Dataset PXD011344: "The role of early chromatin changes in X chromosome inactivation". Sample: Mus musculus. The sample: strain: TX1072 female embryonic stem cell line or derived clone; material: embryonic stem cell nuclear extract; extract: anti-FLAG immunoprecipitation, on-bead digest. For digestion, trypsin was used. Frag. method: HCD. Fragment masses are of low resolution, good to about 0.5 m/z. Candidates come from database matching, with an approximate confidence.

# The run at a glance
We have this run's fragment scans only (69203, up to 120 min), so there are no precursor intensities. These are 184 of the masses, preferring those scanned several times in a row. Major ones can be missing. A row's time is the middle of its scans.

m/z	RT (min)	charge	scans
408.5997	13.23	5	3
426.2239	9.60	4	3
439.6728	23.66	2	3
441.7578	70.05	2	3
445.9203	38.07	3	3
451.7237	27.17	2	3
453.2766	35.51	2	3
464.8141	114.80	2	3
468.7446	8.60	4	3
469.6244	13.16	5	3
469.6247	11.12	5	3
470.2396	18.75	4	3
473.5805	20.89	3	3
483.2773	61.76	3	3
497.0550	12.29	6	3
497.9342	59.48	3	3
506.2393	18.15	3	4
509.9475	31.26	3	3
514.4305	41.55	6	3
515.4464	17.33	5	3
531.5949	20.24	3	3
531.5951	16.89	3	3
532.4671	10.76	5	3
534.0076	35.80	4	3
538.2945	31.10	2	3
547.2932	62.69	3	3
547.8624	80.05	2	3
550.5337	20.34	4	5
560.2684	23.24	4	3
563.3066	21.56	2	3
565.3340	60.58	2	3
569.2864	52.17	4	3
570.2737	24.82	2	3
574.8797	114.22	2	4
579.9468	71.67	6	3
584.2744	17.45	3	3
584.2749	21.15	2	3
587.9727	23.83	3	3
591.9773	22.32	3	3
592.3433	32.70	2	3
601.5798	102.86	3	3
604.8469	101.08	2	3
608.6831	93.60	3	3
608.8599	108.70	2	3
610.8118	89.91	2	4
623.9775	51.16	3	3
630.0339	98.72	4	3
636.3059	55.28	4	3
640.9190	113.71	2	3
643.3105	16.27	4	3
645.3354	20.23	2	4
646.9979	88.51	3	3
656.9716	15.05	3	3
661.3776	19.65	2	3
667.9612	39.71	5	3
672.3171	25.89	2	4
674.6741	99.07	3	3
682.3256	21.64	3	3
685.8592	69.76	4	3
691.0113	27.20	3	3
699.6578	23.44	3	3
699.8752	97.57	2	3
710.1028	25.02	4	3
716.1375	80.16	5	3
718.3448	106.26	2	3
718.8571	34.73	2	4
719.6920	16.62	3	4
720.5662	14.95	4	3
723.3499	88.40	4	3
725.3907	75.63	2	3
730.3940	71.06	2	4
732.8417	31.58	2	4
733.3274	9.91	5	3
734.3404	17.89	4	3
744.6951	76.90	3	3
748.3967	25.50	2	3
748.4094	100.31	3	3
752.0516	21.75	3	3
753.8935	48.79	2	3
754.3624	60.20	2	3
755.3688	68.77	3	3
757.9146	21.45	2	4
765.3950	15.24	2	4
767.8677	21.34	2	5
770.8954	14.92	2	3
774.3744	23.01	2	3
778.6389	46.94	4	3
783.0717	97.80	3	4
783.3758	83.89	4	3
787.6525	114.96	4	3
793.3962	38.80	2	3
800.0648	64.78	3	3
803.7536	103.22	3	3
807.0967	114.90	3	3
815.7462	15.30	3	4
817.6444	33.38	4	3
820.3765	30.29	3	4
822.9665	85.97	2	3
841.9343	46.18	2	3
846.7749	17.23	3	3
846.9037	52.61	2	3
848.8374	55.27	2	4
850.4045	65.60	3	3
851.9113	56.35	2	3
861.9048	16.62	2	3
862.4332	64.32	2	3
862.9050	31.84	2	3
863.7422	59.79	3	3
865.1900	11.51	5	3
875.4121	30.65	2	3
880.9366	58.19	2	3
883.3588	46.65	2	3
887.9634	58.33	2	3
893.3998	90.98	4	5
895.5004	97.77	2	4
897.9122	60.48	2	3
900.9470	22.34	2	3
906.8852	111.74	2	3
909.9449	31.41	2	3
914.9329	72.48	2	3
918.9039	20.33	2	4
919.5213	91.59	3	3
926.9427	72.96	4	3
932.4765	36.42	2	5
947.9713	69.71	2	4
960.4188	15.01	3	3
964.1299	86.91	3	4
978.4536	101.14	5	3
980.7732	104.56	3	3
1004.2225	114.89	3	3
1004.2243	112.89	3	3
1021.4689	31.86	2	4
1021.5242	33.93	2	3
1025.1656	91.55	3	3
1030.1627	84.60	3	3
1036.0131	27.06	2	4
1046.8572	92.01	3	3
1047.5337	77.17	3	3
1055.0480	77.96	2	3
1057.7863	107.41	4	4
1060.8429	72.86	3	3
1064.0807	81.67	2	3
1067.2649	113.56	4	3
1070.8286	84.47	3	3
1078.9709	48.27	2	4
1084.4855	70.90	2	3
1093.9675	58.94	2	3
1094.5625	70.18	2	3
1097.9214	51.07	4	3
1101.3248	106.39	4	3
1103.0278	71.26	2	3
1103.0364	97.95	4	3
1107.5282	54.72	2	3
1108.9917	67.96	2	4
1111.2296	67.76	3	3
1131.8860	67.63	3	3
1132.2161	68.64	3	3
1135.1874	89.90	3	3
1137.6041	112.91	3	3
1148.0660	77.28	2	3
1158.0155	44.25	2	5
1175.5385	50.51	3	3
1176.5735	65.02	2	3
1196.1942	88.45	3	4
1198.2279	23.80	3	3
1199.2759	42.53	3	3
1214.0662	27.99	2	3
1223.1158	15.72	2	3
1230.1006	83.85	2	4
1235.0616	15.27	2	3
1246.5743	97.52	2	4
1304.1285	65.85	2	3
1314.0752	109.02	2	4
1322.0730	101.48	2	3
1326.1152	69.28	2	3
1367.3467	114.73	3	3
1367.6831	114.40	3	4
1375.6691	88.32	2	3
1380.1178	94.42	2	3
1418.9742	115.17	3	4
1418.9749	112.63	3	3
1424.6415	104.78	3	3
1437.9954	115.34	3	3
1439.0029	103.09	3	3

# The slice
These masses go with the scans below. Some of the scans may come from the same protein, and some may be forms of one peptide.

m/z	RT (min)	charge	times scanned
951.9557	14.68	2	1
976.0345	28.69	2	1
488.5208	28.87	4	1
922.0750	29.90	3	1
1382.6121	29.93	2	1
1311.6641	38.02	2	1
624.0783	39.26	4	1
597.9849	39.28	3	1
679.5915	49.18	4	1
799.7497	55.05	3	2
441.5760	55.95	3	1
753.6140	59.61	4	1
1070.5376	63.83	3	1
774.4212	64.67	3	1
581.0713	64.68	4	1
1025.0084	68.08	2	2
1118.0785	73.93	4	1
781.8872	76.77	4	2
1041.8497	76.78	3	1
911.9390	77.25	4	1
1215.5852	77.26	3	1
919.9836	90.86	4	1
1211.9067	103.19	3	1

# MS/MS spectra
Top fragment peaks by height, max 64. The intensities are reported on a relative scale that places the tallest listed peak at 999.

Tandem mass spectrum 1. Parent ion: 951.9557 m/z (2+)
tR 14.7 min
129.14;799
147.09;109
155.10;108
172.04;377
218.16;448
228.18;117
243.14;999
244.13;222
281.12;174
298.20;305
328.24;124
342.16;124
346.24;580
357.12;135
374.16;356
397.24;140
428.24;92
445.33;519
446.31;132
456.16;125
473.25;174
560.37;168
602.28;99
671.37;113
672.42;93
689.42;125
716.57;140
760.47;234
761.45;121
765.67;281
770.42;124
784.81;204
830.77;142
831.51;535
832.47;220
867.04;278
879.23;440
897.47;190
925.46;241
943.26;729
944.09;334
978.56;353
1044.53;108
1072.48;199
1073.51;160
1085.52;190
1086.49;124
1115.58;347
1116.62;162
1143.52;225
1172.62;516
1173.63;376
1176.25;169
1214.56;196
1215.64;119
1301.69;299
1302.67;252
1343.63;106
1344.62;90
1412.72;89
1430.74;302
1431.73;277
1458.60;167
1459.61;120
Likeliest peptide: GNAMVEEGHFAAEDVKAK - very strong
From: Spectrin alpha chain, non-erythrocytic 1 (Sptan1, P16546)
Fragment matches:
m/z 129.14: y(1)-H2O
m/z 147.09: y(1)
m/z 155.10: b(2)-NH3
m/z 172.04: b(2)
m/z 218.16: y(2)
m/z 243.14: b(3)
m/z 328.24: y(3)-H2O
m/z 346.24: y(3)
m/z 357.12: b(4)-NH3
m/z 374.16: b(4)
m/z 428.24: y(4)-NH3
m/z 445.33: y(4)
m/z 446.31: y(4) isotope
m/z 456.16: b(5)-NH3
m/z 473.25: b(5)
m/z 560.37: y(5)
m/z 602.28: b(6)
m/z 671.37: y(6)-H2O
m/z 689.42: y(6)
m/z 760.47: y(7)
m/z 761.45: y(7) isotope
m/z 765.67: y(14) 2+
m/z 770.42: b(8)-H2O
m/z 831.51: y(8)
m/z 832.47: y(8) isotope
m/z 879.23: b(17) 2+
m/z 925.46: b(9)
m/z 943.26: prec-H2O 2+
m/z 978.56: y(9)
m/z 1044.53: a(10)
m/z 1072.48: b(10)
m/z 1073.51: b(10) isotope
m/z 1115.58: y(10)
m/z 1116.62: y(10) isotope
m/z 1143.52: b(11)
m/z 1172.62: y(11)
m/z 1173.63: y(11) isotope
m/z 1214.56: b(12)
m/z 1215.64: b(12) isotope
m/z 1301.69: y(12)
m/z 1302.67: y(12) isotope
m/z 1343.63: b(13)
m/z 1344.62: b(13) isotope
m/z 1412.72: y(13)-H2O
m/z 1430.74: y(13)
m/z 1431.73: y(13) isotope
m/z 1458.60: b(14)
m/z 1459.61: b(14) isotope

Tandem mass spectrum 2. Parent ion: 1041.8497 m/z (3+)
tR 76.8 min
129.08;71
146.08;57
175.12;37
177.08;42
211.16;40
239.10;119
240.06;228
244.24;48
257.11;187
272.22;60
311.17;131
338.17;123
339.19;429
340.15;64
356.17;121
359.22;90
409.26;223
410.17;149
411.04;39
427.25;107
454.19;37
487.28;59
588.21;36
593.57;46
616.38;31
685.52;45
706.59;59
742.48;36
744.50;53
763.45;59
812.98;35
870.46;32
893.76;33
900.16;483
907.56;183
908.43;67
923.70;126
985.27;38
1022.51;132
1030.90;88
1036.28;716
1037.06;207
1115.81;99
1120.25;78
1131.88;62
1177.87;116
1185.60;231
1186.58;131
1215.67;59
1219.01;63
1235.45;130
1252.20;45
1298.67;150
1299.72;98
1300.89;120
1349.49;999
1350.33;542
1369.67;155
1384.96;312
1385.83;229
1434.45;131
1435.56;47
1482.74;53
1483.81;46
Likeliest peptide: QQVAPMDDETGKELVLALYDYQEKSPR - very strong
From: Spectrin alpha chain, non-erythrocytic 1 (Sptan1, P16546)
Fragment matches:
m/z 129.08: b(2) 2+
m/z 175.12: y(1)
m/z 239.10: b(2)-H2O
m/z 240.06: b(2)-NH3
m/z 244.24: y(4) 2+
m/z 257.11: b(2)
m/z 272.22: y(2)
m/z 338.17: b(3)-H2O
m/z 339.19: b(3)-NH3
m/z 356.17: b(3)
m/z 359.22: y(3)
m/z 409.26: b(4)-H2O
m/z 427.25: b(4)
m/z 454.19: y(7) 2+
m/z 487.28: y(4)
m/z 616.38: y(5)
m/z 685.52: y(11) 2+
m/z 744.50: y(6)
m/z 900.16: y(23) 3+
m/z 907.56: y(7)
m/z 908.43: y(7) isotope
m/z 923.70: y(24) 3+
m/z 1022.51: y(8)
m/z 1036.28: prec-H2O 3+
m/z 1120.25: y(19) 2+
m/z 1177.87: y(20) 2+
m/z 1185.60: y(9)
m/z 1186.58: y(9) isotope
m/z 1235.45: y(21) 2+
m/z 1298.67: y(10)
m/z 1299.72: y(10) isotope
m/z 1300.89: y(22) 2+
m/z 1349.49: y(23) 2+
m/z 1369.67: y(11)
m/z 1384.96: y(24) 2+
m/z 1434.45: y(25) 2+
m/z 1482.74: y(12)
m/z 1483.81: y(12) isotope

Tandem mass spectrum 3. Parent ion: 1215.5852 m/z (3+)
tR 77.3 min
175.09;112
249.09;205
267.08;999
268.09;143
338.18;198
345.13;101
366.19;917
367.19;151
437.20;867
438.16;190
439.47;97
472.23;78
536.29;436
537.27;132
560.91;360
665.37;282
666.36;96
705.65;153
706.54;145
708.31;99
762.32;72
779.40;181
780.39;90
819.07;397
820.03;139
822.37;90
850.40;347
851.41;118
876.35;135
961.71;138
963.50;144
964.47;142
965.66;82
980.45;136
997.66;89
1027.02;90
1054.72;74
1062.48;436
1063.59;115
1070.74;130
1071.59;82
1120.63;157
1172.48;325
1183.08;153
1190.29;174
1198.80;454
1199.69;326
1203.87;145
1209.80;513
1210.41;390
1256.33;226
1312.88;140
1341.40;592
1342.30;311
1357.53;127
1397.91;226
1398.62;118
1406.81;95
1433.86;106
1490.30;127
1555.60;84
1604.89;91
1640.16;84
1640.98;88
Likeliest peptide: (carb)-SHVAVENALGLDQQFAGLDLNSSDNQSGGSTASRR - weak
From: a variant or close relative of ATP-dependent RNA helicase DDX3X (Ddx3x, Q62167), if the peptide is right
Fragment matches:
m/z 175.09: y(1)
m/z 472.23: y(4)-NH3
m/z 560.91: y(11) 2+
m/z 665.37: y(20) 3+
m/z 705.65: y(14) 2+
m/z 819.07: y(16) 2+
m/z 876.35: y(17) 2+
m/z 961.71: y(19) 2+
m/z 1070.74: y(21) 2+
m/z 1120.63: y(11)
m/z 1172.48: y(34) 3+
m/z 1198.80: y(23) 2+
m/z 1209.80: prec-H2O 3+
m/z 1256.33: y(24) 2+
m/z 1312.88: y(25) 2+
m/z 1341.40: y(26) 2+
m/z 1397.91: y(27) 2+
m/z 1490.30: y(29) 2+
m/z 1640.16: y(32) 2+

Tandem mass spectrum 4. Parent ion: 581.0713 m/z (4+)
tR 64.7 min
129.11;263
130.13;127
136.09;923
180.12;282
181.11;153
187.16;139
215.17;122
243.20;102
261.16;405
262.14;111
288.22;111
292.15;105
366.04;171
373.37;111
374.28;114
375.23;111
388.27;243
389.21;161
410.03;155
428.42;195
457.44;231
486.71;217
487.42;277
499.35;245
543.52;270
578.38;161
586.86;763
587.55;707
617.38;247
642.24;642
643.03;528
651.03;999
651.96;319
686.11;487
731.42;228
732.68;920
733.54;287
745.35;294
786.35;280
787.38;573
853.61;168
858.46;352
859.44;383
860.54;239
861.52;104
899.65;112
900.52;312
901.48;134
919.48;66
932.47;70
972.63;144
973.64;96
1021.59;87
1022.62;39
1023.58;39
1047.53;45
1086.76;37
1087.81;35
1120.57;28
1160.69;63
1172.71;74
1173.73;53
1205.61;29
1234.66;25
Likeliest peptide: MKQVEELYQSLLELGEKRK - very strong
From: Spectrin alpha chain, non-erythrocytic 1 (Sptan1, P16546)
Fragment matches:
m/z 129.11: y(1)-H2O
m/z 136.09: Y immonium
m/z 243.20: b(2)-NH3
m/z 366.04: y(6) 2+
m/z 373.37: b(6) 2+
m/z 388.27: b(3)
m/z 486.71: y(8) 2+
m/z 543.52: y(9) 2+
m/z 586.86: y(10) 2+
m/z 617.38: y(5)
m/z 651.03: y(11) 2+
m/z 732.68: y(12) 2+
m/z 745.35: b(6)
m/z 787.38: b(13)-H2O 2+
m/z 853.61: y(14) 2+
m/z 858.46: b(7)
m/z 859.44: y(7)
m/z 860.54: y(7) isotope
m/z 972.63: y(8)
m/z 973.64: y(8) isotope
m/z 1021.59: b(8)
m/z 1086.76: y(18)-H2O 2+
m/z 1172.71: y(10)
m/z 1173.73: y(10) isotope

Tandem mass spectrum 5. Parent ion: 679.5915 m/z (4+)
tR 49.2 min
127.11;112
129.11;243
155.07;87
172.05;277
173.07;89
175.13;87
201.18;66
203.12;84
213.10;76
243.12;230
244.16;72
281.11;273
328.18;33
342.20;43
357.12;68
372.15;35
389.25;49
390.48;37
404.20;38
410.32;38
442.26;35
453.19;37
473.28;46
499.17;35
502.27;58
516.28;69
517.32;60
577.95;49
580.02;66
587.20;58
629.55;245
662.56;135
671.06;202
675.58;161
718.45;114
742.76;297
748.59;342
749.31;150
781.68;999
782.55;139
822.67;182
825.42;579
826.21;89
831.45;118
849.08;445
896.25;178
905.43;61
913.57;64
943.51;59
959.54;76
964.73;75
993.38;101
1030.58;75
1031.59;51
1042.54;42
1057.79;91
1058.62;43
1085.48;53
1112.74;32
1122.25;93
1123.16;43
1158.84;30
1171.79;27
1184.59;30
Against scan 1, this peptide measures about 812.44 Da heavier. Recurring here: that scan's b(2), b(3) and b(5). Shifted by that mass, divided by the ion's charge: scan 1's y(1) to 959.54 (y(8) here), y(2) to 1030.58 (y(9) here), y(3) to 1158.84 (y(10) here), y(14) 2+ to 1171.79 (y(21) 2+ here).
Likeliest peptide: GNAMVEEGHFAAEDVKAKLSELNQK - very strong
From: Spectrin alpha chain, non-erythrocytic 1 (Sptan1, P16546)
Fragment matches:
m/z 129.11: y(1)-H2O
m/z 155.07: b(2)-NH3
m/z 172.05: b(2)
m/z 243.12: b(3)
m/z 357.12: b(4)-NH3
m/z 372.15: y(3)-NH3
m/z 389.25: y(3)
m/z 473.28: b(5)
m/z 502.27: y(4)
m/z 580.02: y(10) 2+
m/z 629.55: y(11) 2+
m/z 662.56: y(18) 3+
m/z 718.45: y(6)
m/z 748.59: y(20) 3+
m/z 781.68: y(21) 3+
m/z 822.67: y(15) 2+
m/z 825.42: y(22) 3+
m/z 831.45: y(7)
m/z 849.08: y(23) 3+
m/z 896.25: y(16) 2+
m/z 959.54: y(8)
m/z 964.73: y(17) 2+
m/z 993.38: y(18) 2+
m/z 1030.58: y(9)
m/z 1031.59: y(9) isotope
m/z 1057.79: y(19) 2+
m/z 1122.25: y(20) 2+
m/z 1158.84: y(10)
m/z 1171.79: y(21) 2+

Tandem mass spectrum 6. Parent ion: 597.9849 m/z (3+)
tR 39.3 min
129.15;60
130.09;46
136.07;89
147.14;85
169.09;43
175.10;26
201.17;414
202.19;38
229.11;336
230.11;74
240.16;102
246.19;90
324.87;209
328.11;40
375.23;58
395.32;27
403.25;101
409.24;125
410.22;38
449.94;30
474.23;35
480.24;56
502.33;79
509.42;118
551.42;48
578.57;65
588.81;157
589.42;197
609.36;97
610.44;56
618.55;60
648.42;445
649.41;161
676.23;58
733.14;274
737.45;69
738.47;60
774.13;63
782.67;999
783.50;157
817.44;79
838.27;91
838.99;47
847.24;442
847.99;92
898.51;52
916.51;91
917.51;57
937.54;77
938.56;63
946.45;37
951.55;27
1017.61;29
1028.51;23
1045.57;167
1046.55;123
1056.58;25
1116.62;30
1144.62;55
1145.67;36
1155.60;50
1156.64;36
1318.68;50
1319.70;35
Likeliest peptide: VEVNDRQGFVPAAYVK - very strong
From: Spectrin alpha chain, non-erythrocytic 1 (Sptan1, P16546)
Fragment matches:
m/z 129.15: y(1)-H2O
m/z 136.07: Y immonium
m/z 147.14: y(1)
m/z 201.17: a(2)
m/z 229.11: b(2)
m/z 246.19: y(2)
m/z 324.87: y(6) 2+
m/z 328.11: b(3)
m/z 409.24: y(3)
m/z 410.22: y(3) isotope
m/z 449.94: b(8) 2+
m/z 480.24: y(4)
m/z 551.42: y(5)
m/z 618.55: y(11) 2+
m/z 648.42: y(6)
m/z 649.41: y(6) isotope
m/z 733.14: y(13) 2+
m/z 782.67: y(14) 2+
m/z 847.24: y(15) 2+
m/z 898.51: b(8)
m/z 951.55: y(9)
m/z 1028.51: b(9)-NH3
m/z 1045.57: b(9)
m/z 1046.55: b(9) isotope
m/z 1144.62: b(10)
m/z 1145.67: b(10) isotope

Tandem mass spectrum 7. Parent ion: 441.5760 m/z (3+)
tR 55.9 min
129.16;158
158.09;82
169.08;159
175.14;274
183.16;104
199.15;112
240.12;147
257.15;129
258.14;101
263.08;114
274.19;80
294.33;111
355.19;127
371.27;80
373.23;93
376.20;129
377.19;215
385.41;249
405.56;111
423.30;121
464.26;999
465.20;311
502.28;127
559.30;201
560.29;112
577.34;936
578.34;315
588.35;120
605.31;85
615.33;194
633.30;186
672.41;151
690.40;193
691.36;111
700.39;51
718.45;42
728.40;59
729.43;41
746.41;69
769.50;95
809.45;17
Likeliest peptide: EKDFIILSCVR - very strong
From: Regulator of nonsense transcripts 1 (Upf1, Q9EPU0)
Fragment matches:
m/z 158.09: y(1)-NH3
m/z 175.14: y(1)
m/z 240.12: b(2)-H2O
m/z 257.15: y(2)-NH3
m/z 274.19: y(2)
m/z 355.19: b(3)-H2O
m/z 373.23: b(3)
m/z 377.19: y(3)
m/z 464.26: y(4)
m/z 465.20: y(4) isotope
m/z 502.28: b(4)-H2O
m/z 559.30: y(5)-H2O
m/z 577.34: y(5)
m/z 578.34: y(5) isotope
m/z 588.35: y(10)-H2O 2+
m/z 615.33: b(5)-H2O
m/z 633.30: b(5)
m/z 672.41: y(6)-H2O
m/z 690.40: y(6)
m/z 691.36: y(6) isotope
m/z 718.45: a(6)
m/z 728.40: b(6)-H2O
m/z 746.41: b(6)

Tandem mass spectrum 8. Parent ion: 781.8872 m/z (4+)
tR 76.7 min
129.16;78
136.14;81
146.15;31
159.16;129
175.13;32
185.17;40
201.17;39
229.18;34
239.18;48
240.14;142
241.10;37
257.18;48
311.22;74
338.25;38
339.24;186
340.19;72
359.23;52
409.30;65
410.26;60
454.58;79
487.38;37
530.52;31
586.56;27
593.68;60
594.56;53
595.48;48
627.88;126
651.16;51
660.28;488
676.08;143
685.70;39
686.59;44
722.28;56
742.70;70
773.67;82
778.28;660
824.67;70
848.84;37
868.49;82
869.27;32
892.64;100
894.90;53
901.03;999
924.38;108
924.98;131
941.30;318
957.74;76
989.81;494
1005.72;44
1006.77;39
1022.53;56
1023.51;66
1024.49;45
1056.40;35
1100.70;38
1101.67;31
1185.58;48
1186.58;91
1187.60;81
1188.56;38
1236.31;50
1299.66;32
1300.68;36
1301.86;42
Compared with scan 2, this peptide measures about 0.99 Da heavier. Recurring here: scan 2's b(2), y(1), y(3) and y(4).
Likeliest peptide: QQVAPMDDETGKELVLALYDYQ(deam)EKSPR - strong
From: Spectrin alpha chain, non-erythrocytic 1 (Sptan1, P16546)
Fragment matches:
m/z 136.14: Y immonium
m/z 175.13: y(1)
m/z 229.18: a(2)
m/z 239.18: b(2)-H2O
m/z 240.14: b(2)-NH3
m/z 257.18: b(2)
m/z 338.25: b(3)-H2O
m/z 339.24: b(3)-NH3
m/z 359.23: y(3)
m/z 409.30: b(4)-H2O
m/z 487.38: y(4)
m/z 1005.72: y(17) 2+
m/z 1023.51: y(8)
m/z 1024.49: y(8) isotope
m/z 1186.58: y(9)
m/z 1187.60: y(9) isotope
m/z 1299.66: y(10)
m/z 1300.68: b(12)

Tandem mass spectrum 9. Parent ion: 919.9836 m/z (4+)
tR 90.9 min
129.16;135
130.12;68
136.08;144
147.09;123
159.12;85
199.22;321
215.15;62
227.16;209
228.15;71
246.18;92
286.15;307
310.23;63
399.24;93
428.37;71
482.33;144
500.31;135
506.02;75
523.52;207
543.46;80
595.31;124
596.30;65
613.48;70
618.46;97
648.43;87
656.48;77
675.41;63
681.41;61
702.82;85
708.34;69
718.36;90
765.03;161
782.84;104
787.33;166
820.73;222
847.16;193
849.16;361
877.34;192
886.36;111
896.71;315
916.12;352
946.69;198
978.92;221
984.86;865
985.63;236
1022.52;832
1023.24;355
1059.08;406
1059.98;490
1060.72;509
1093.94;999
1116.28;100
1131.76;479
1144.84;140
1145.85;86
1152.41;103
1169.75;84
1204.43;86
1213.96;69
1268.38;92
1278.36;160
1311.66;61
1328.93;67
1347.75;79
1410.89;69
Against scan 6, the neutral mass is about 1884.97 Da heavier. Shared peaks include that scan's y(1), y(2), y(6), y(11) 2+ and y(15) 2+.
Likeliest peptide: GDILTLLNSTNKDWWKVEVNDRQGFVPAAYVK - very strong
From: Spectrin alpha chain, non-erythrocytic 1 (Sptan1, P16546)
Fragment matches:
m/z 129.16: y(1)-H2O
m/z 136.08: Y immonium
m/z 147.09: y(1)
m/z 159.12: W immonium
m/z 246.18: y(2)
m/z 286.15: b(3)
m/z 399.24: b(4)
m/z 482.33: b(5)-H2O
m/z 500.31: b(5)
m/z 595.31: b(6)-H2O
m/z 596.30: b(6)-H2O isotope
m/z 613.48: b(6)
m/z 618.46: y(11) 2+
m/z 648.43: y(6)
m/z 702.82: y(18) 3+
m/z 708.34: b(7)-H2O
m/z 765.03: y(19) 3+
m/z 847.16: y(15) 2+
m/z 896.71: y(16) 2+
m/z 946.69: y(24) 3+
m/z 984.86: y(25) 3+
m/z 1022.52: y(26) 3+
m/z 1059.98: y(27) 3+
m/z 1093.94: y(28) 3+
m/z 1131.76: y(29) 3+
m/z 1144.84: b(30) 3+
m/z 1204.43: y(20) 2+
m/z 1268.38: y(21) 2+

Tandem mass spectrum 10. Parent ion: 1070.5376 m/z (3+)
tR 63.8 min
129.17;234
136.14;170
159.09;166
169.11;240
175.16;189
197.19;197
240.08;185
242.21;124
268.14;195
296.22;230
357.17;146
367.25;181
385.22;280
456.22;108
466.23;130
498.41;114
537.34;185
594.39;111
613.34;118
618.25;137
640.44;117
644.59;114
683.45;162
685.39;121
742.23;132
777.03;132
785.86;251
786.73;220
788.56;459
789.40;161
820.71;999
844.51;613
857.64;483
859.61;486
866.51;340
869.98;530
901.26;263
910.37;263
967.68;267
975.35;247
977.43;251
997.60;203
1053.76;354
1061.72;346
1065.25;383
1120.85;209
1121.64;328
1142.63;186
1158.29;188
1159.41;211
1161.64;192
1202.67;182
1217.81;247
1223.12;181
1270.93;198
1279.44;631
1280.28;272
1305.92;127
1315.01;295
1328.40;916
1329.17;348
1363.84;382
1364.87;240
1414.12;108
Likeliest peptide: no reliable match

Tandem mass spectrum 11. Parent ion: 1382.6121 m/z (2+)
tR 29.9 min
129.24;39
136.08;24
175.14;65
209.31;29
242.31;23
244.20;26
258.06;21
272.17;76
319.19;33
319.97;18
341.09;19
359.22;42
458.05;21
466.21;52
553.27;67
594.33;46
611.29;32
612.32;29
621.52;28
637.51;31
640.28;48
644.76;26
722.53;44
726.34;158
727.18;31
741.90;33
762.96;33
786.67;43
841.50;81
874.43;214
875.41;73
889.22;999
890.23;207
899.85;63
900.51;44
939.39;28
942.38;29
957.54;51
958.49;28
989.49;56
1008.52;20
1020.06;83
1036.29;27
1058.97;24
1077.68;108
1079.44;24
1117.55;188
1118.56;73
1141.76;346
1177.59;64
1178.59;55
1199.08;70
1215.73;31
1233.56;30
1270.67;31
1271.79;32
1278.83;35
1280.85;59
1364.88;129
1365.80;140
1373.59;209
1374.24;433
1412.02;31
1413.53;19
Likeliest peptide: GFYDKDSSGWSSSKDKDAYSSFGSR - very strong
From: ATP-dependent RNA helicase DDX3X (Ddx3x, Q62167)
Fragment matches:
m/z 136.08: Y immonium
m/z 175.14: y(1)
m/z 244.20: y(2)-H2O
m/z 319.19: y(3)
m/z 466.21: y(4)
m/z 553.27: y(5)
m/z 594.33: b(5)-NH3
m/z 611.29: b(5)
m/z 640.28: y(6)
m/z 726.34: b(6)
m/z 727.18: b(6) isotope
m/z 874.43: y(8)
m/z 875.41: y(8) isotope
m/z 900.51: b(8)
m/z 939.39: b(9)-H2O
m/z 957.54: b(9)
m/z 958.49: b(9) isotope
m/z 989.49: y(9)
m/z 1020.06: y(19) 2+
m/z 1077.68: y(20) 2+
m/z 1117.55: y(10)
m/z 1118.56: y(10) isotope
m/z 1141.76: y(21) 2+
m/z 1199.08: y(22) 2+
m/z 1373.59: prec-H2O 2+

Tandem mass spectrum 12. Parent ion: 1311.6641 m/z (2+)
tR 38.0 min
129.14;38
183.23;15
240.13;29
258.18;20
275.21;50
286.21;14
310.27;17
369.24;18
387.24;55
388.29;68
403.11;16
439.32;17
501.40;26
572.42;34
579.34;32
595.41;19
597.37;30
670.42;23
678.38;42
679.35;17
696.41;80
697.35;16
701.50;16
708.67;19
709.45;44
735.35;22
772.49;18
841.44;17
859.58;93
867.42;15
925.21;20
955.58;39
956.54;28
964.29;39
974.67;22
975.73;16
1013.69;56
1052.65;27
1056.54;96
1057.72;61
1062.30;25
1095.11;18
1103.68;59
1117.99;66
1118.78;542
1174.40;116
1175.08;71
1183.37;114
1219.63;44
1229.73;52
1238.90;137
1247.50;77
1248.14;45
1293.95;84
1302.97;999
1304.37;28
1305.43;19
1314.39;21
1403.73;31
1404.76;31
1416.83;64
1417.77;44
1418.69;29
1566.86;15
Likeliest peptide: EKEPIVGSTDYGKDEDSAEALLKK - very strong
From: Spectrin alpha chain, non-erythrocytic 1 (Sptan1, P16546)
Fragment matches:
m/z 129.14: y(1)-H2O
m/z 240.13: b(2)-H2O
m/z 275.21: y(2)
m/z 369.24: b(3)-H2O
m/z 387.24: b(3)
m/z 388.29: y(3)
m/z 501.40: y(4)
m/z 572.42: y(5)
m/z 579.34: b(5)-H2O
m/z 597.37: b(5)
m/z 678.38: b(6)-H2O
m/z 696.41: b(6)
m/z 697.35: b(6) isotope
m/z 701.50: y(6)
m/z 735.35: b(7)-H2O
m/z 772.49: y(7)
m/z 859.58: y(8)
m/z 974.67: y(9)
m/z 975.73: y(9) isotope
m/z 1013.69: y(19) 2+
m/z 1056.54: b(10)
m/z 1057.72: b(10) isotope
m/z 1103.68: y(10)
m/z 1118.78: y(21) 2+
m/z 1174.40: y(22)-H2O 2+ or b(22) 2+
m/z 1183.37: y(22) 2+
m/z 1219.63: b(11)
m/z 1238.90: b(23) 2+ or y(23)-NH3 2+
m/z 1302.97: prec-H2O 2+
m/z 1403.73: y(13)
m/z 1404.76: b(13)

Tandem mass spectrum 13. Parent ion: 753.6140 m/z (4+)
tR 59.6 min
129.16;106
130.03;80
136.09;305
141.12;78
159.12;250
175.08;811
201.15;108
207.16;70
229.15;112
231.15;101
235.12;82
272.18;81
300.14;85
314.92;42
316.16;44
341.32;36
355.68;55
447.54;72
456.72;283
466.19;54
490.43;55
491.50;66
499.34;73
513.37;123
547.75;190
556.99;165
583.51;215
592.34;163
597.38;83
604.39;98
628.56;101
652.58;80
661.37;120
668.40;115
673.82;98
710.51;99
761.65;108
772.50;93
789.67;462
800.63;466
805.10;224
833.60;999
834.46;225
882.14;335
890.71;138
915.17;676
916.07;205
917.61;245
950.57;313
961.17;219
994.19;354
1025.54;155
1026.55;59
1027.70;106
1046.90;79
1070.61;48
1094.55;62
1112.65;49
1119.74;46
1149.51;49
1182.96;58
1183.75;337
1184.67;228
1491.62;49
Likeliest peptide: KHEALMSDLSAYGSSIQALREQAQSC(diox)R - moderate
From: Spectrin alpha chain, non-erythrocytic 1 (Sptan1, P16546), if the peptide is right
Fragment matches:
m/z 136.09: Y immonium
m/z 175.08: y(1)
m/z 355.68: b(6) 2+
m/z 456.72: b(8) 2+
m/z 466.19: b(4)
m/z 513.37: b(9) 2+
m/z 556.99: b(10) 2+
m/z 592.34: b(11) 2+
m/z 597.38: y(10) 2+
m/z 661.37: y(11) 2+
m/z 668.40: b(19) 3+
m/z 673.82: b(12) 2+
m/z 710.51: b(6)
m/z 761.65: y(13) 2+
m/z 789.67: b(15) 2+
m/z 805.10: y(14) 2+
m/z 833.60: y(15) 2+
m/z 915.17: y(16) 2+
m/z 950.57: y(17) 2+
m/z 994.19: y(18) 2+
m/z 1025.54: b(9)
m/z 1026.55: b(9) isotope
m/z 1094.55: b(10)-H2O
m/z 1112.65: b(10)
m/z 1183.75: b(11)
m/z 1184.67: b(11) isotope

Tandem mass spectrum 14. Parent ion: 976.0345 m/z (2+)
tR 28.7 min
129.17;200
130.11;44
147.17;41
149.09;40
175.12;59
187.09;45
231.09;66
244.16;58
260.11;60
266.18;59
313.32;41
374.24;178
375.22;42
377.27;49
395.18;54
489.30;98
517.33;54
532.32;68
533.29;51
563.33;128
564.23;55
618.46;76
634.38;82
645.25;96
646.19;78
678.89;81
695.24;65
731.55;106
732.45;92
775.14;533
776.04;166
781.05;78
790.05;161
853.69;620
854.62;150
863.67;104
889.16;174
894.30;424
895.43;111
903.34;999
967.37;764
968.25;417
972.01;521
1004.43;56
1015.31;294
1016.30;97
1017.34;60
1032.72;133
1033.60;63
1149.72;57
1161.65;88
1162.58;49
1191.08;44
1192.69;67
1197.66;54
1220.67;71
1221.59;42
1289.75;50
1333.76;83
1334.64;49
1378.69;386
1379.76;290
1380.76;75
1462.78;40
Likeliest peptide: KHEGLERDLAALEDKVK - very strong
From: Spectrin alpha chain, non-erythrocytic 1 (Sptan1, P16546)
Fragment matches:
m/z 129.17: y(1)-H2O
m/z 147.17: y(1)
m/z 266.18: b(2)
m/z 374.24: y(3)
m/z 375.22: y(3) isotope
m/z 377.27: b(3)-H2O
m/z 395.18: b(3)
m/z 489.30: y(4)
m/z 618.46: y(5)
m/z 731.55: y(6)
m/z 853.69: b(15) 2+
m/z 903.34: b(16) 2+ or y(16)-H2O 2+
m/z 967.37: prec-H2O 2+
m/z 1149.72: b(10)
m/z 1192.69: a(11)
m/z 1220.67: b(11)
m/z 1221.59: b(11) isotope
m/z 1333.76: b(12)
m/z 1334.64: b(12) isotope
m/z 1462.78: b(13)

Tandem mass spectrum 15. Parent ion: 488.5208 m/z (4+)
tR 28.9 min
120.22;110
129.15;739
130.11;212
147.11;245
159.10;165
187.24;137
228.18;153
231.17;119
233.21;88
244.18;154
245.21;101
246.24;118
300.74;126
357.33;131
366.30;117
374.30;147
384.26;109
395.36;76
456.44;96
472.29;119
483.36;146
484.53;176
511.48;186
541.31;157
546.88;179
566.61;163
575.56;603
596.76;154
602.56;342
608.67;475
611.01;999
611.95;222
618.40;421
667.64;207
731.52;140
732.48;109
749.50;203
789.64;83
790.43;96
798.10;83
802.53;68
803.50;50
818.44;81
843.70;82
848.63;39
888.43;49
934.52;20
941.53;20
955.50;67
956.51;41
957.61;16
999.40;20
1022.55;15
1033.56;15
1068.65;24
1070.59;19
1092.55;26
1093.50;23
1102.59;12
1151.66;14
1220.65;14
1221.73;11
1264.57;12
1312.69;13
The same neutral mass as scan 14, at another charge and at about the same time. Recurring here: that scan's b(3), b(11), y(1), y(3), y(5) and y(6).
Likeliest peptide: KHEGLERDLAALEDKVK - very strong
From: Spectrin alpha chain, non-erythrocytic 1 (Sptan1, P16546)
Fragment matches:
m/z 129.15: y(1)-H2O
m/z 147.11: y(1)
m/z 228.18: y(2)-H2O
m/z 246.24: y(2)
m/z 357.33: y(3)-NH3
m/z 366.30: y(6) 2+
m/z 374.30: y(3)
m/z 384.26: b(10) 3+
m/z 395.36: b(3)
m/z 472.29: y(4)-NH3
m/z 483.36: b(8) 2+
m/z 566.61: b(10)-H2O 2+
m/z 575.56: b(10) 2+
m/z 608.67: y(16) 3+
m/z 611.01: b(11) 2+
m/z 618.40: y(5)
m/z 667.64: b(12) 2+
m/z 731.52: y(6)
m/z 789.64: b(14) 2+
m/z 802.53: y(7)
m/z 843.70: y(15) 2+
m/z 1220.65: b(11)
m/z 1221.73: b(11) isotope

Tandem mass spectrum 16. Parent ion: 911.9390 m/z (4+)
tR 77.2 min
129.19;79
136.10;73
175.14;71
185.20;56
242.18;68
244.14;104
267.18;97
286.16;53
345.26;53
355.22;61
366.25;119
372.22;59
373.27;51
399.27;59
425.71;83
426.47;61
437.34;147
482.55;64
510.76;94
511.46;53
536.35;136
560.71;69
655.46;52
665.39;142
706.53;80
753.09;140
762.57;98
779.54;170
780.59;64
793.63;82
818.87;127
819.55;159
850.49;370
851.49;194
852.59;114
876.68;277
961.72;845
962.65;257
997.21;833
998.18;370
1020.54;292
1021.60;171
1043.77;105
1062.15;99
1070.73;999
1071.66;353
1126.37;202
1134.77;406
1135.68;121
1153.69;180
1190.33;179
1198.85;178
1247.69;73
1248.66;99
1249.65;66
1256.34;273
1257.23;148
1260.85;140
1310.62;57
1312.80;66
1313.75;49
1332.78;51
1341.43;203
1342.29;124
Likeliest peptide: unknown

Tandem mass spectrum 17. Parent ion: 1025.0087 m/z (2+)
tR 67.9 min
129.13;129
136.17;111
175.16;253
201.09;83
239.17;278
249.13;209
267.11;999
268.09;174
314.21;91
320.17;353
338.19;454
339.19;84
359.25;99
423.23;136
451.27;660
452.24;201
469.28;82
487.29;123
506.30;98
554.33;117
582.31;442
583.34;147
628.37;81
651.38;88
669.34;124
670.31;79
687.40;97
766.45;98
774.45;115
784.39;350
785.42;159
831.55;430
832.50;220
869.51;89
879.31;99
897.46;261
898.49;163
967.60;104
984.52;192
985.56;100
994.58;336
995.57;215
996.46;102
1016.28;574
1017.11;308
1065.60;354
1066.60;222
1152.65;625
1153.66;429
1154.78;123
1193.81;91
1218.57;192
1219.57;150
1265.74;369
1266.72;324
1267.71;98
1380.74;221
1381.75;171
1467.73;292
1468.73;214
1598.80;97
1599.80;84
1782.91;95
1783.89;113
Likeliest peptide: HEALMSDLSAYGSSIQALR - very strong
From: Spectrin alpha chain, non-erythrocytic 1 (Sptan1, P16546)
Fragment matches:
m/z 136.17: Y immonium
m/z 175.16: y(1)
m/z 239.17: a(2)
m/z 249.13: b(2)-H2O
m/z 267.11: b(2)
m/z 320.17: b(3)-H2O
m/z 338.19: b(3)
m/z 359.25: y(3)
m/z 423.23: a(4)
m/z 451.27: b(4)
m/z 452.24: b(4) isotope
m/z 469.28: y(4)-H2O
m/z 487.29: y(4)
m/z 554.33: a(5)
m/z 582.31: b(5)
m/z 583.34: b(5) isotope
m/z 651.38: b(6)-H2O
m/z 669.34: b(6)
m/z 687.40: y(6)
m/z 766.45: b(7)-H2O
m/z 774.45: y(7)
m/z 784.39: b(7)
m/z 785.42: b(7) isotope
m/z 831.55: y(8)
m/z 832.50: y(8) isotope
m/z 869.51: a(8)
m/z 879.31: b(8)-H2O
m/z 897.46: b(8)
m/z 898.49: b(8) isotope
m/z 984.52: b(9)
m/z 985.56: b(9) isotope
m/z 994.58: y(9)
m/z 995.57: y(9) isotope
m/z 1016.28: prec-H2O 2+
m/z 1065.60: y(10)
m/z 1066.60: y(10) isotope
m/z 1152.65: y(11)
m/z 1153.66: y(11) isotope
m/z 1218.57: b(11)
m/z 1219.57: b(11) isotope
m/z 1265.74: y(12)
m/z 1266.72: y(12) isotope
m/z 1380.74: y(13)
m/z 1381.75: y(13) isotope
m/z 1467.73: y(14)
m/z 1468.73: y(14) isotope
m/z 1598.80: y(15)
m/z 1599.80: y(15) isotope
m/z 1782.91: y(17)
m/z 1783.89: y(17) isotope

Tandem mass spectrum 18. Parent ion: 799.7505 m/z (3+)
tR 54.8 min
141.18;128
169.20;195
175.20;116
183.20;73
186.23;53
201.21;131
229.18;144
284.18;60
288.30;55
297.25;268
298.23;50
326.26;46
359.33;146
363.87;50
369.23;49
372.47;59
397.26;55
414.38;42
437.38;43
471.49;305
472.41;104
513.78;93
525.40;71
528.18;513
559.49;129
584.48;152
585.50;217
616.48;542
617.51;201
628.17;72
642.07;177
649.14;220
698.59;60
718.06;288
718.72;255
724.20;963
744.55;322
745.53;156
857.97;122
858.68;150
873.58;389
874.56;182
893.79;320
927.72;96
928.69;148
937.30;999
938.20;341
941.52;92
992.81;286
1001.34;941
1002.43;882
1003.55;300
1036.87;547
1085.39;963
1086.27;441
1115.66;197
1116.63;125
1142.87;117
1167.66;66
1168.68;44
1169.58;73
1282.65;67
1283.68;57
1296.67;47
Likeliest peptide: LDPAQSASRENLLEEQGSIALR - very strong
From: Spectrin alpha chain, non-erythrocytic 1 (Sptan1, P16546)
Fragment matches:
m/z 175.20: y(1)
m/z 201.21: a(2)
m/z 229.18: b(2)
m/z 288.30: y(2)
m/z 326.26: b(3)
m/z 359.33: y(3)
m/z 369.23: a(4)
m/z 397.26: b(4)
m/z 437.38: y(8) 2+
m/z 472.41: y(4)
m/z 525.40: b(5)
m/z 528.18: b(10) 2+
m/z 559.49: y(5)
m/z 584.48: a(6)
m/z 585.50: b(11) 2+
m/z 616.48: y(6)
m/z 617.51: y(6) isotope
m/z 642.07: b(12) 2+
m/z 698.59: b(13) 2+
m/z 724.20: y(20) 3+
m/z 744.55: y(7)
m/z 745.53: y(7) isotope
m/z 857.97: y(15) 2+
m/z 873.58: y(8)
m/z 874.56: y(8) isotope
m/z 893.79: y(16) 2+
m/z 937.30: y(17) 2+
m/z 1001.34: y(18) 2+
m/z 1036.87: y(19) 2+
m/z 1085.39: y(20) 2+
m/z 1115.66: y(10)
m/z 1116.63: y(10) isotope
m/z 1142.87: y(21) 2+
m/z 1169.58: b(11)
m/z 1282.65: b(12)
m/z 1283.68: b(12) isotope

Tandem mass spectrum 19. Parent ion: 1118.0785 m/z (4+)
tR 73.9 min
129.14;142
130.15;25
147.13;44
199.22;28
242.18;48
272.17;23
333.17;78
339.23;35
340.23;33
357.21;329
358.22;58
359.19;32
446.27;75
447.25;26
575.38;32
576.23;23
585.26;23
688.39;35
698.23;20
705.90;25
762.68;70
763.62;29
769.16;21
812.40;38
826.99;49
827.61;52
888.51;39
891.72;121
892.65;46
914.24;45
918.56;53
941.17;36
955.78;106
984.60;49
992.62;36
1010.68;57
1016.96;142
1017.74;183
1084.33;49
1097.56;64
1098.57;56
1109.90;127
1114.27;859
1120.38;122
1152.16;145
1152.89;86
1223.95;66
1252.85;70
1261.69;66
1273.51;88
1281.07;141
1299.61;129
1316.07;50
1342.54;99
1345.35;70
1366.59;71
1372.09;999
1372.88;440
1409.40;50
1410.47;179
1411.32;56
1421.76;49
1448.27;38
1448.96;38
Likeliest peptide: KLDPAQSASRENLLEEQGSIALRQGQIDNQYQSLLELGEK - very strong
From: a variant or close relative of Spectrin alpha chain, non-erythrocytic 1 (Sptan1, P16546)
Fragment matches:
m/z 129.14: y(1)-H2O
m/z 147.13: y(1)
m/z 242.18: b(2)
m/z 333.17: y(3)
m/z 339.23: b(3)-H2O
m/z 357.21: b(3)
m/z 358.22: b(3) isotope
m/z 446.27: y(4)
m/z 447.25: y(4) isotope
m/z 575.38: y(5)
m/z 688.39: y(6)
m/z 705.90: b(13) 2+
m/z 826.99: b(15) 2+
m/z 888.51: y(8)
m/z 891.72: b(16) 2+
m/z 955.78: b(17) 2+
m/z 1016.96: b(28) 3+
m/z 1152.16: y(20) 2+ or b(31) 3+
m/z 1281.07: y(23) 2+
m/z 1372.09: y(37) 3+
m/z 1409.40: y(25) 2+
m/z 1410.47: y(38) 3+ or b(26) 2+
m/z 1421.76: y(12)

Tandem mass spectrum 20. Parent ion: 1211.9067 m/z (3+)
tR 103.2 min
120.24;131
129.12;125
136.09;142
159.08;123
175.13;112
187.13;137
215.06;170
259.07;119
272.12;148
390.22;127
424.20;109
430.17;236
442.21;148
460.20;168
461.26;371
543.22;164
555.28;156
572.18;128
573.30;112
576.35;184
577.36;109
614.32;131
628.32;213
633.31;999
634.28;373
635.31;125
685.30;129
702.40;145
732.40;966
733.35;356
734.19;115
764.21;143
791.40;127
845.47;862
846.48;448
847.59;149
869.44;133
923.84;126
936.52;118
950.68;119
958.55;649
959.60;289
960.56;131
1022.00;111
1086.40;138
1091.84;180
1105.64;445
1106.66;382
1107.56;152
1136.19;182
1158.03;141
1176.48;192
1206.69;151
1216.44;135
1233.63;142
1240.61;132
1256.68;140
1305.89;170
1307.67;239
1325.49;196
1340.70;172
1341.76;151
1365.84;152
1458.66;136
Likeliest peptide: STTS(-h2o)TIESFAAQEKQM(ox)EVCEVCGAFLIVGDAQSR - very weak / STTST(-h2o)IESFAAQEKQM(ox)EVCEVCGAFLIVGDAQSR - very weak / S(-h2o)TTSTIESFAAQEKQM(ox)EVCEVCGAFLIVGDAQSR - very weak / ST(-h2o)TSTIESFAAQEKQM(ox)EVCEVCGAFLIVGDAQSR - very weak
From: Luc7-like protein 3 (Luc7l3, Q5SUF2), if the peptide is right
Fragment matches under the best match:
m/z 120.24: F immonium
m/z 175.13: y(1)
m/z 272.12: b(3)-H2O
m/z 390.22: y(3)
m/z 442.21: b(5)-H2O
m/z 460.20: b(5)
m/z 461.26: y(4)
m/z 555.28: b(6)-H2O
m/z 576.35: y(5)
m/z 633.31: y(6)
m/z 634.28: y(6) isotope
m/z 702.40: b(7)
m/z 732.40: y(7)
m/z 733.35: y(7) isotope
m/z 845.47: y(8)
m/z 846.48: y(8) isotope
m/z 936.52: b(9)
m/z 958.55: y(9)
m/z 959.60: y(9) isotope
m/z 1022.00: y(19) 2+
m/z 1105.64: y(10)
m/z 1106.66: y(10) isotope
m/z 1233.63: y(12)
m/z 1307.67: a(13)
m/z 1340.70: y(25)-H2O 2+

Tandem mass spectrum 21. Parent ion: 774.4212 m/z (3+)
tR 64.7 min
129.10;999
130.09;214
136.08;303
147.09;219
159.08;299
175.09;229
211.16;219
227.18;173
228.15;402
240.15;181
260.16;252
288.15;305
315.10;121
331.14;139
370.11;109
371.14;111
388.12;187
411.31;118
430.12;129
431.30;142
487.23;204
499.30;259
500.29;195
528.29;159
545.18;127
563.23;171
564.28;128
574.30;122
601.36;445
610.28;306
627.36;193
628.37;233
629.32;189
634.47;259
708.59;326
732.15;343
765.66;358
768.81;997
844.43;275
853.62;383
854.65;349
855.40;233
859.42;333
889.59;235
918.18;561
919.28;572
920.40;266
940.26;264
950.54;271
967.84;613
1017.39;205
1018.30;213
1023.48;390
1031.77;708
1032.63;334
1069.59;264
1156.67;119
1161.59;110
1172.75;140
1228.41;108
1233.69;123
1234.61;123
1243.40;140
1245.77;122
Same neutral mass as scan 4, in a different charge state and at about the same time. The peaks in common include scan 4's b(3), y(7), y(10) and y(14) 2+.
Likeliest peptide: MKQVEELYQSLLELGEKRK - very strong
From: Spectrin alpha chain, non-erythrocytic 1 (Sptan1, P16546)
Fragment matches:
m/z 129.10: y(1)-H2O
m/z 136.08: Y immonium
m/z 147.09: y(1)
m/z 260.16: b(2)
m/z 370.11: b(3)-H2O
m/z 371.14: b(3)-NH3
m/z 388.12: b(3)
m/z 430.12: b(7) 2+ or y(7) 2+
m/z 431.30: y(3)
m/z 487.23: b(4)
m/z 732.15: b(12) 2+
m/z 768.81: prec-H2O 3+
m/z 853.62: y(14) 2+
m/z 859.42: y(7)
m/z 918.18: y(15) 2+
m/z 967.84: y(16) 2+
m/z 1031.77: y(17) 2+
m/z 1172.75: y(10)

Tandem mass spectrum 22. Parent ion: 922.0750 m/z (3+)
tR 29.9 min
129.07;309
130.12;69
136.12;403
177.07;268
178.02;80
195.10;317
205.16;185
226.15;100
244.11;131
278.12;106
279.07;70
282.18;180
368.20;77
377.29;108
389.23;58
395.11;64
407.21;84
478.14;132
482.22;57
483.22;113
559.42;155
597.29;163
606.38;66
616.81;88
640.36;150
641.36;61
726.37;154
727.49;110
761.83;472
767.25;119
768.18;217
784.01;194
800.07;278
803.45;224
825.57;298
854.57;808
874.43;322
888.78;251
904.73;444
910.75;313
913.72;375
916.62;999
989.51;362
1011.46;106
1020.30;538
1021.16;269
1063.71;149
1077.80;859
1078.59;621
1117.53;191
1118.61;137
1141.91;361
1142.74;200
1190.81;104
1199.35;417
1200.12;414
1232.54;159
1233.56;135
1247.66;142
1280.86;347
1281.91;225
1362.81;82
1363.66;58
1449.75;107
The same neutral mass as scan 11, at another charge and at about the same time. Shared peaks include scan 11's y(6), y(8), y(9), y(10), y(19) 2+, y(20) 2+, y(21) 2+ and y(22) 2+.
Likeliest peptide: GFYDKDSSGWSSSKDKDAYSSFGSR - very strong
From: ATP-dependent RNA helicase DDX3X (Ddx3x, Q62167)
Fragment matches:
m/z 136.12: Y immonium
m/z 177.07: a(2)
m/z 205.16: b(2)
m/z 244.11: y(2)-H2O
m/z 368.20: b(3)
m/z 407.21: b(7) 2+
m/z 483.22: b(4)
m/z 559.42: y(10) 2+
m/z 640.36: y(6)
m/z 641.36: y(6) isotope
m/z 726.37: b(6)
m/z 761.83: y(21) 3+
m/z 767.25: b(14) 2+ or b(21) 3+
m/z 768.18: y(14) 2+
m/z 800.07: y(22) 3+
m/z 803.45: y(7)
m/z 874.43: y(8)
m/z 888.78: b(16) 2+
m/z 904.73: y(16) 2+
m/z 989.51: y(9)
m/z 1020.30: y(19) 2+
m/z 1077.80: y(20) 2+
m/z 1117.53: y(10)
m/z 1118.61: y(10) isotope
m/z 1141.91: y(21) 2+
m/z 1199.35: y(22) 2+
m/z 1232.54: y(11)
m/z 1233.56: y(11) isotope
m/z 1280.86: y(23) 2+

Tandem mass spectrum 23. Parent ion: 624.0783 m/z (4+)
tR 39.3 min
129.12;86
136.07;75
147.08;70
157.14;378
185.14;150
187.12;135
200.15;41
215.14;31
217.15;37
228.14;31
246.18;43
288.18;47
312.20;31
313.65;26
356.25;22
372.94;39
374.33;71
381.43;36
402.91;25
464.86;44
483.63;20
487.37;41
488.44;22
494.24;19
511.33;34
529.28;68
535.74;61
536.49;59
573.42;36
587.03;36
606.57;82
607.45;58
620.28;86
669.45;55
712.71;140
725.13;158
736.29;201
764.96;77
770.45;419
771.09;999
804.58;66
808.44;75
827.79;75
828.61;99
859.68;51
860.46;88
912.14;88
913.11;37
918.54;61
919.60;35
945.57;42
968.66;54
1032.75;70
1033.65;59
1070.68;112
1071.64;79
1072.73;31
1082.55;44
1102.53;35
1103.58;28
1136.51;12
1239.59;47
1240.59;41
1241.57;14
Likeliest peptide: ALCAEADRLQQSHPLSASQIQVK - very strong
From: Spectrin alpha chain, non-erythrocytic 1 (Sptan1, P16546)
Fragment matches:
m/z 129.12: y(1)-H2O
m/z 147.08: y(1)
m/z 157.14: a(2)
m/z 185.14: b(2)
m/z 246.18: y(2)
m/z 288.18: b(3)
m/z 356.25: y(3)-H2O
m/z 374.33: y(3)
m/z 712.71: b(13) 2+ or y(19) 3+
m/z 736.29: y(20) 3+
m/z 770.45: y(21) 3+
m/z 860.46: y(8)
m/z 1070.68: y(10)

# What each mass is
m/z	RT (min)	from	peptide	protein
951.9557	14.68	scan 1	GNAMVEEGHFAAEDVKAK	Sptan1
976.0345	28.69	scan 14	KHEGLERDLAALEDKVK	Sptan1
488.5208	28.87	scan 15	KHEGLERDLAALEDKVK	Sptan1
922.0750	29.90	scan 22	GFYDKDSSGWSSSKDKDAYSSFGSR	Ddx3x
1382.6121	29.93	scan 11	GFYDKDSSGWSSSKDKDAYSSFGSR	Ddx3x
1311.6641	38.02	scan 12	EKEPIVGSTDYGKDEDSAEALLKK	Sptan1
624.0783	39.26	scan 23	ALCAEADRLQQSHPLSASQIQVK	Sptan1
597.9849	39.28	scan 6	VEVNDRQGFVPAAYVK	Sptan1
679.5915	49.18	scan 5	GNAMVEEGHFAAEDVKAKLSELNQK	Sptan1
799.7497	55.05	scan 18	LDPAQSASRENLLEEQGSIALR	Sptan1
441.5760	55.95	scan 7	EKDFIILSCVR	Upf1
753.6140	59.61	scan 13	KHEALMSDLSAYGSSIQALREQAQSC(diox)R (uncertain)	Sptan1, if the peptide is right
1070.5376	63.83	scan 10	unknown	-
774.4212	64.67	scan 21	MKQVEELYQSLLELGEKRK	Sptan1
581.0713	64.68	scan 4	MKQVEELYQSLLELGEKRK	Sptan1
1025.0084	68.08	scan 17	HEALMSDLSAYGSSIQALR	Sptan1
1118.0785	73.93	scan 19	KLDPAQSASRENLLEEQGSIALRQGQIDNQYQSLLELGEK	a variant or close relative of Sptan1
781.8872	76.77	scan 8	QQVAPMDDETGKELVLALYDYQ(deam)EKSPR	Sptan1
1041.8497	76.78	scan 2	QQVAPMDDETGKELVLALYDYQEKSPR	Sptan1
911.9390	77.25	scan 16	unknown	-
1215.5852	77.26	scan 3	(carb)-SHVAVENALGLDQQFAGLDLNSSDNQSGGSTASRR (only a guess)	a variant or close relative of Ddx3x, if the peptide is right
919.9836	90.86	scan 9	GDILTLLNSTNKDWWKVEVNDRQGFVPAAYVK	Sptan1
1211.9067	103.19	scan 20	STTS(-h2o)TIESFAAQEKQM(ox)EVCEVCGAFLIVGDAQSR (only a guess)	Luc7l3, if the peptide is right

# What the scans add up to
- Scans 1, 2, 4, 5, 6, 8, 9, 12, 14, 15, 17, 18, 19, 21 and 23: 12 peptides of Spectrin alpha chain, non-erythrocytic 1 (Sptan1, P16546) or of its close relatives. Scan 13 may belong here too.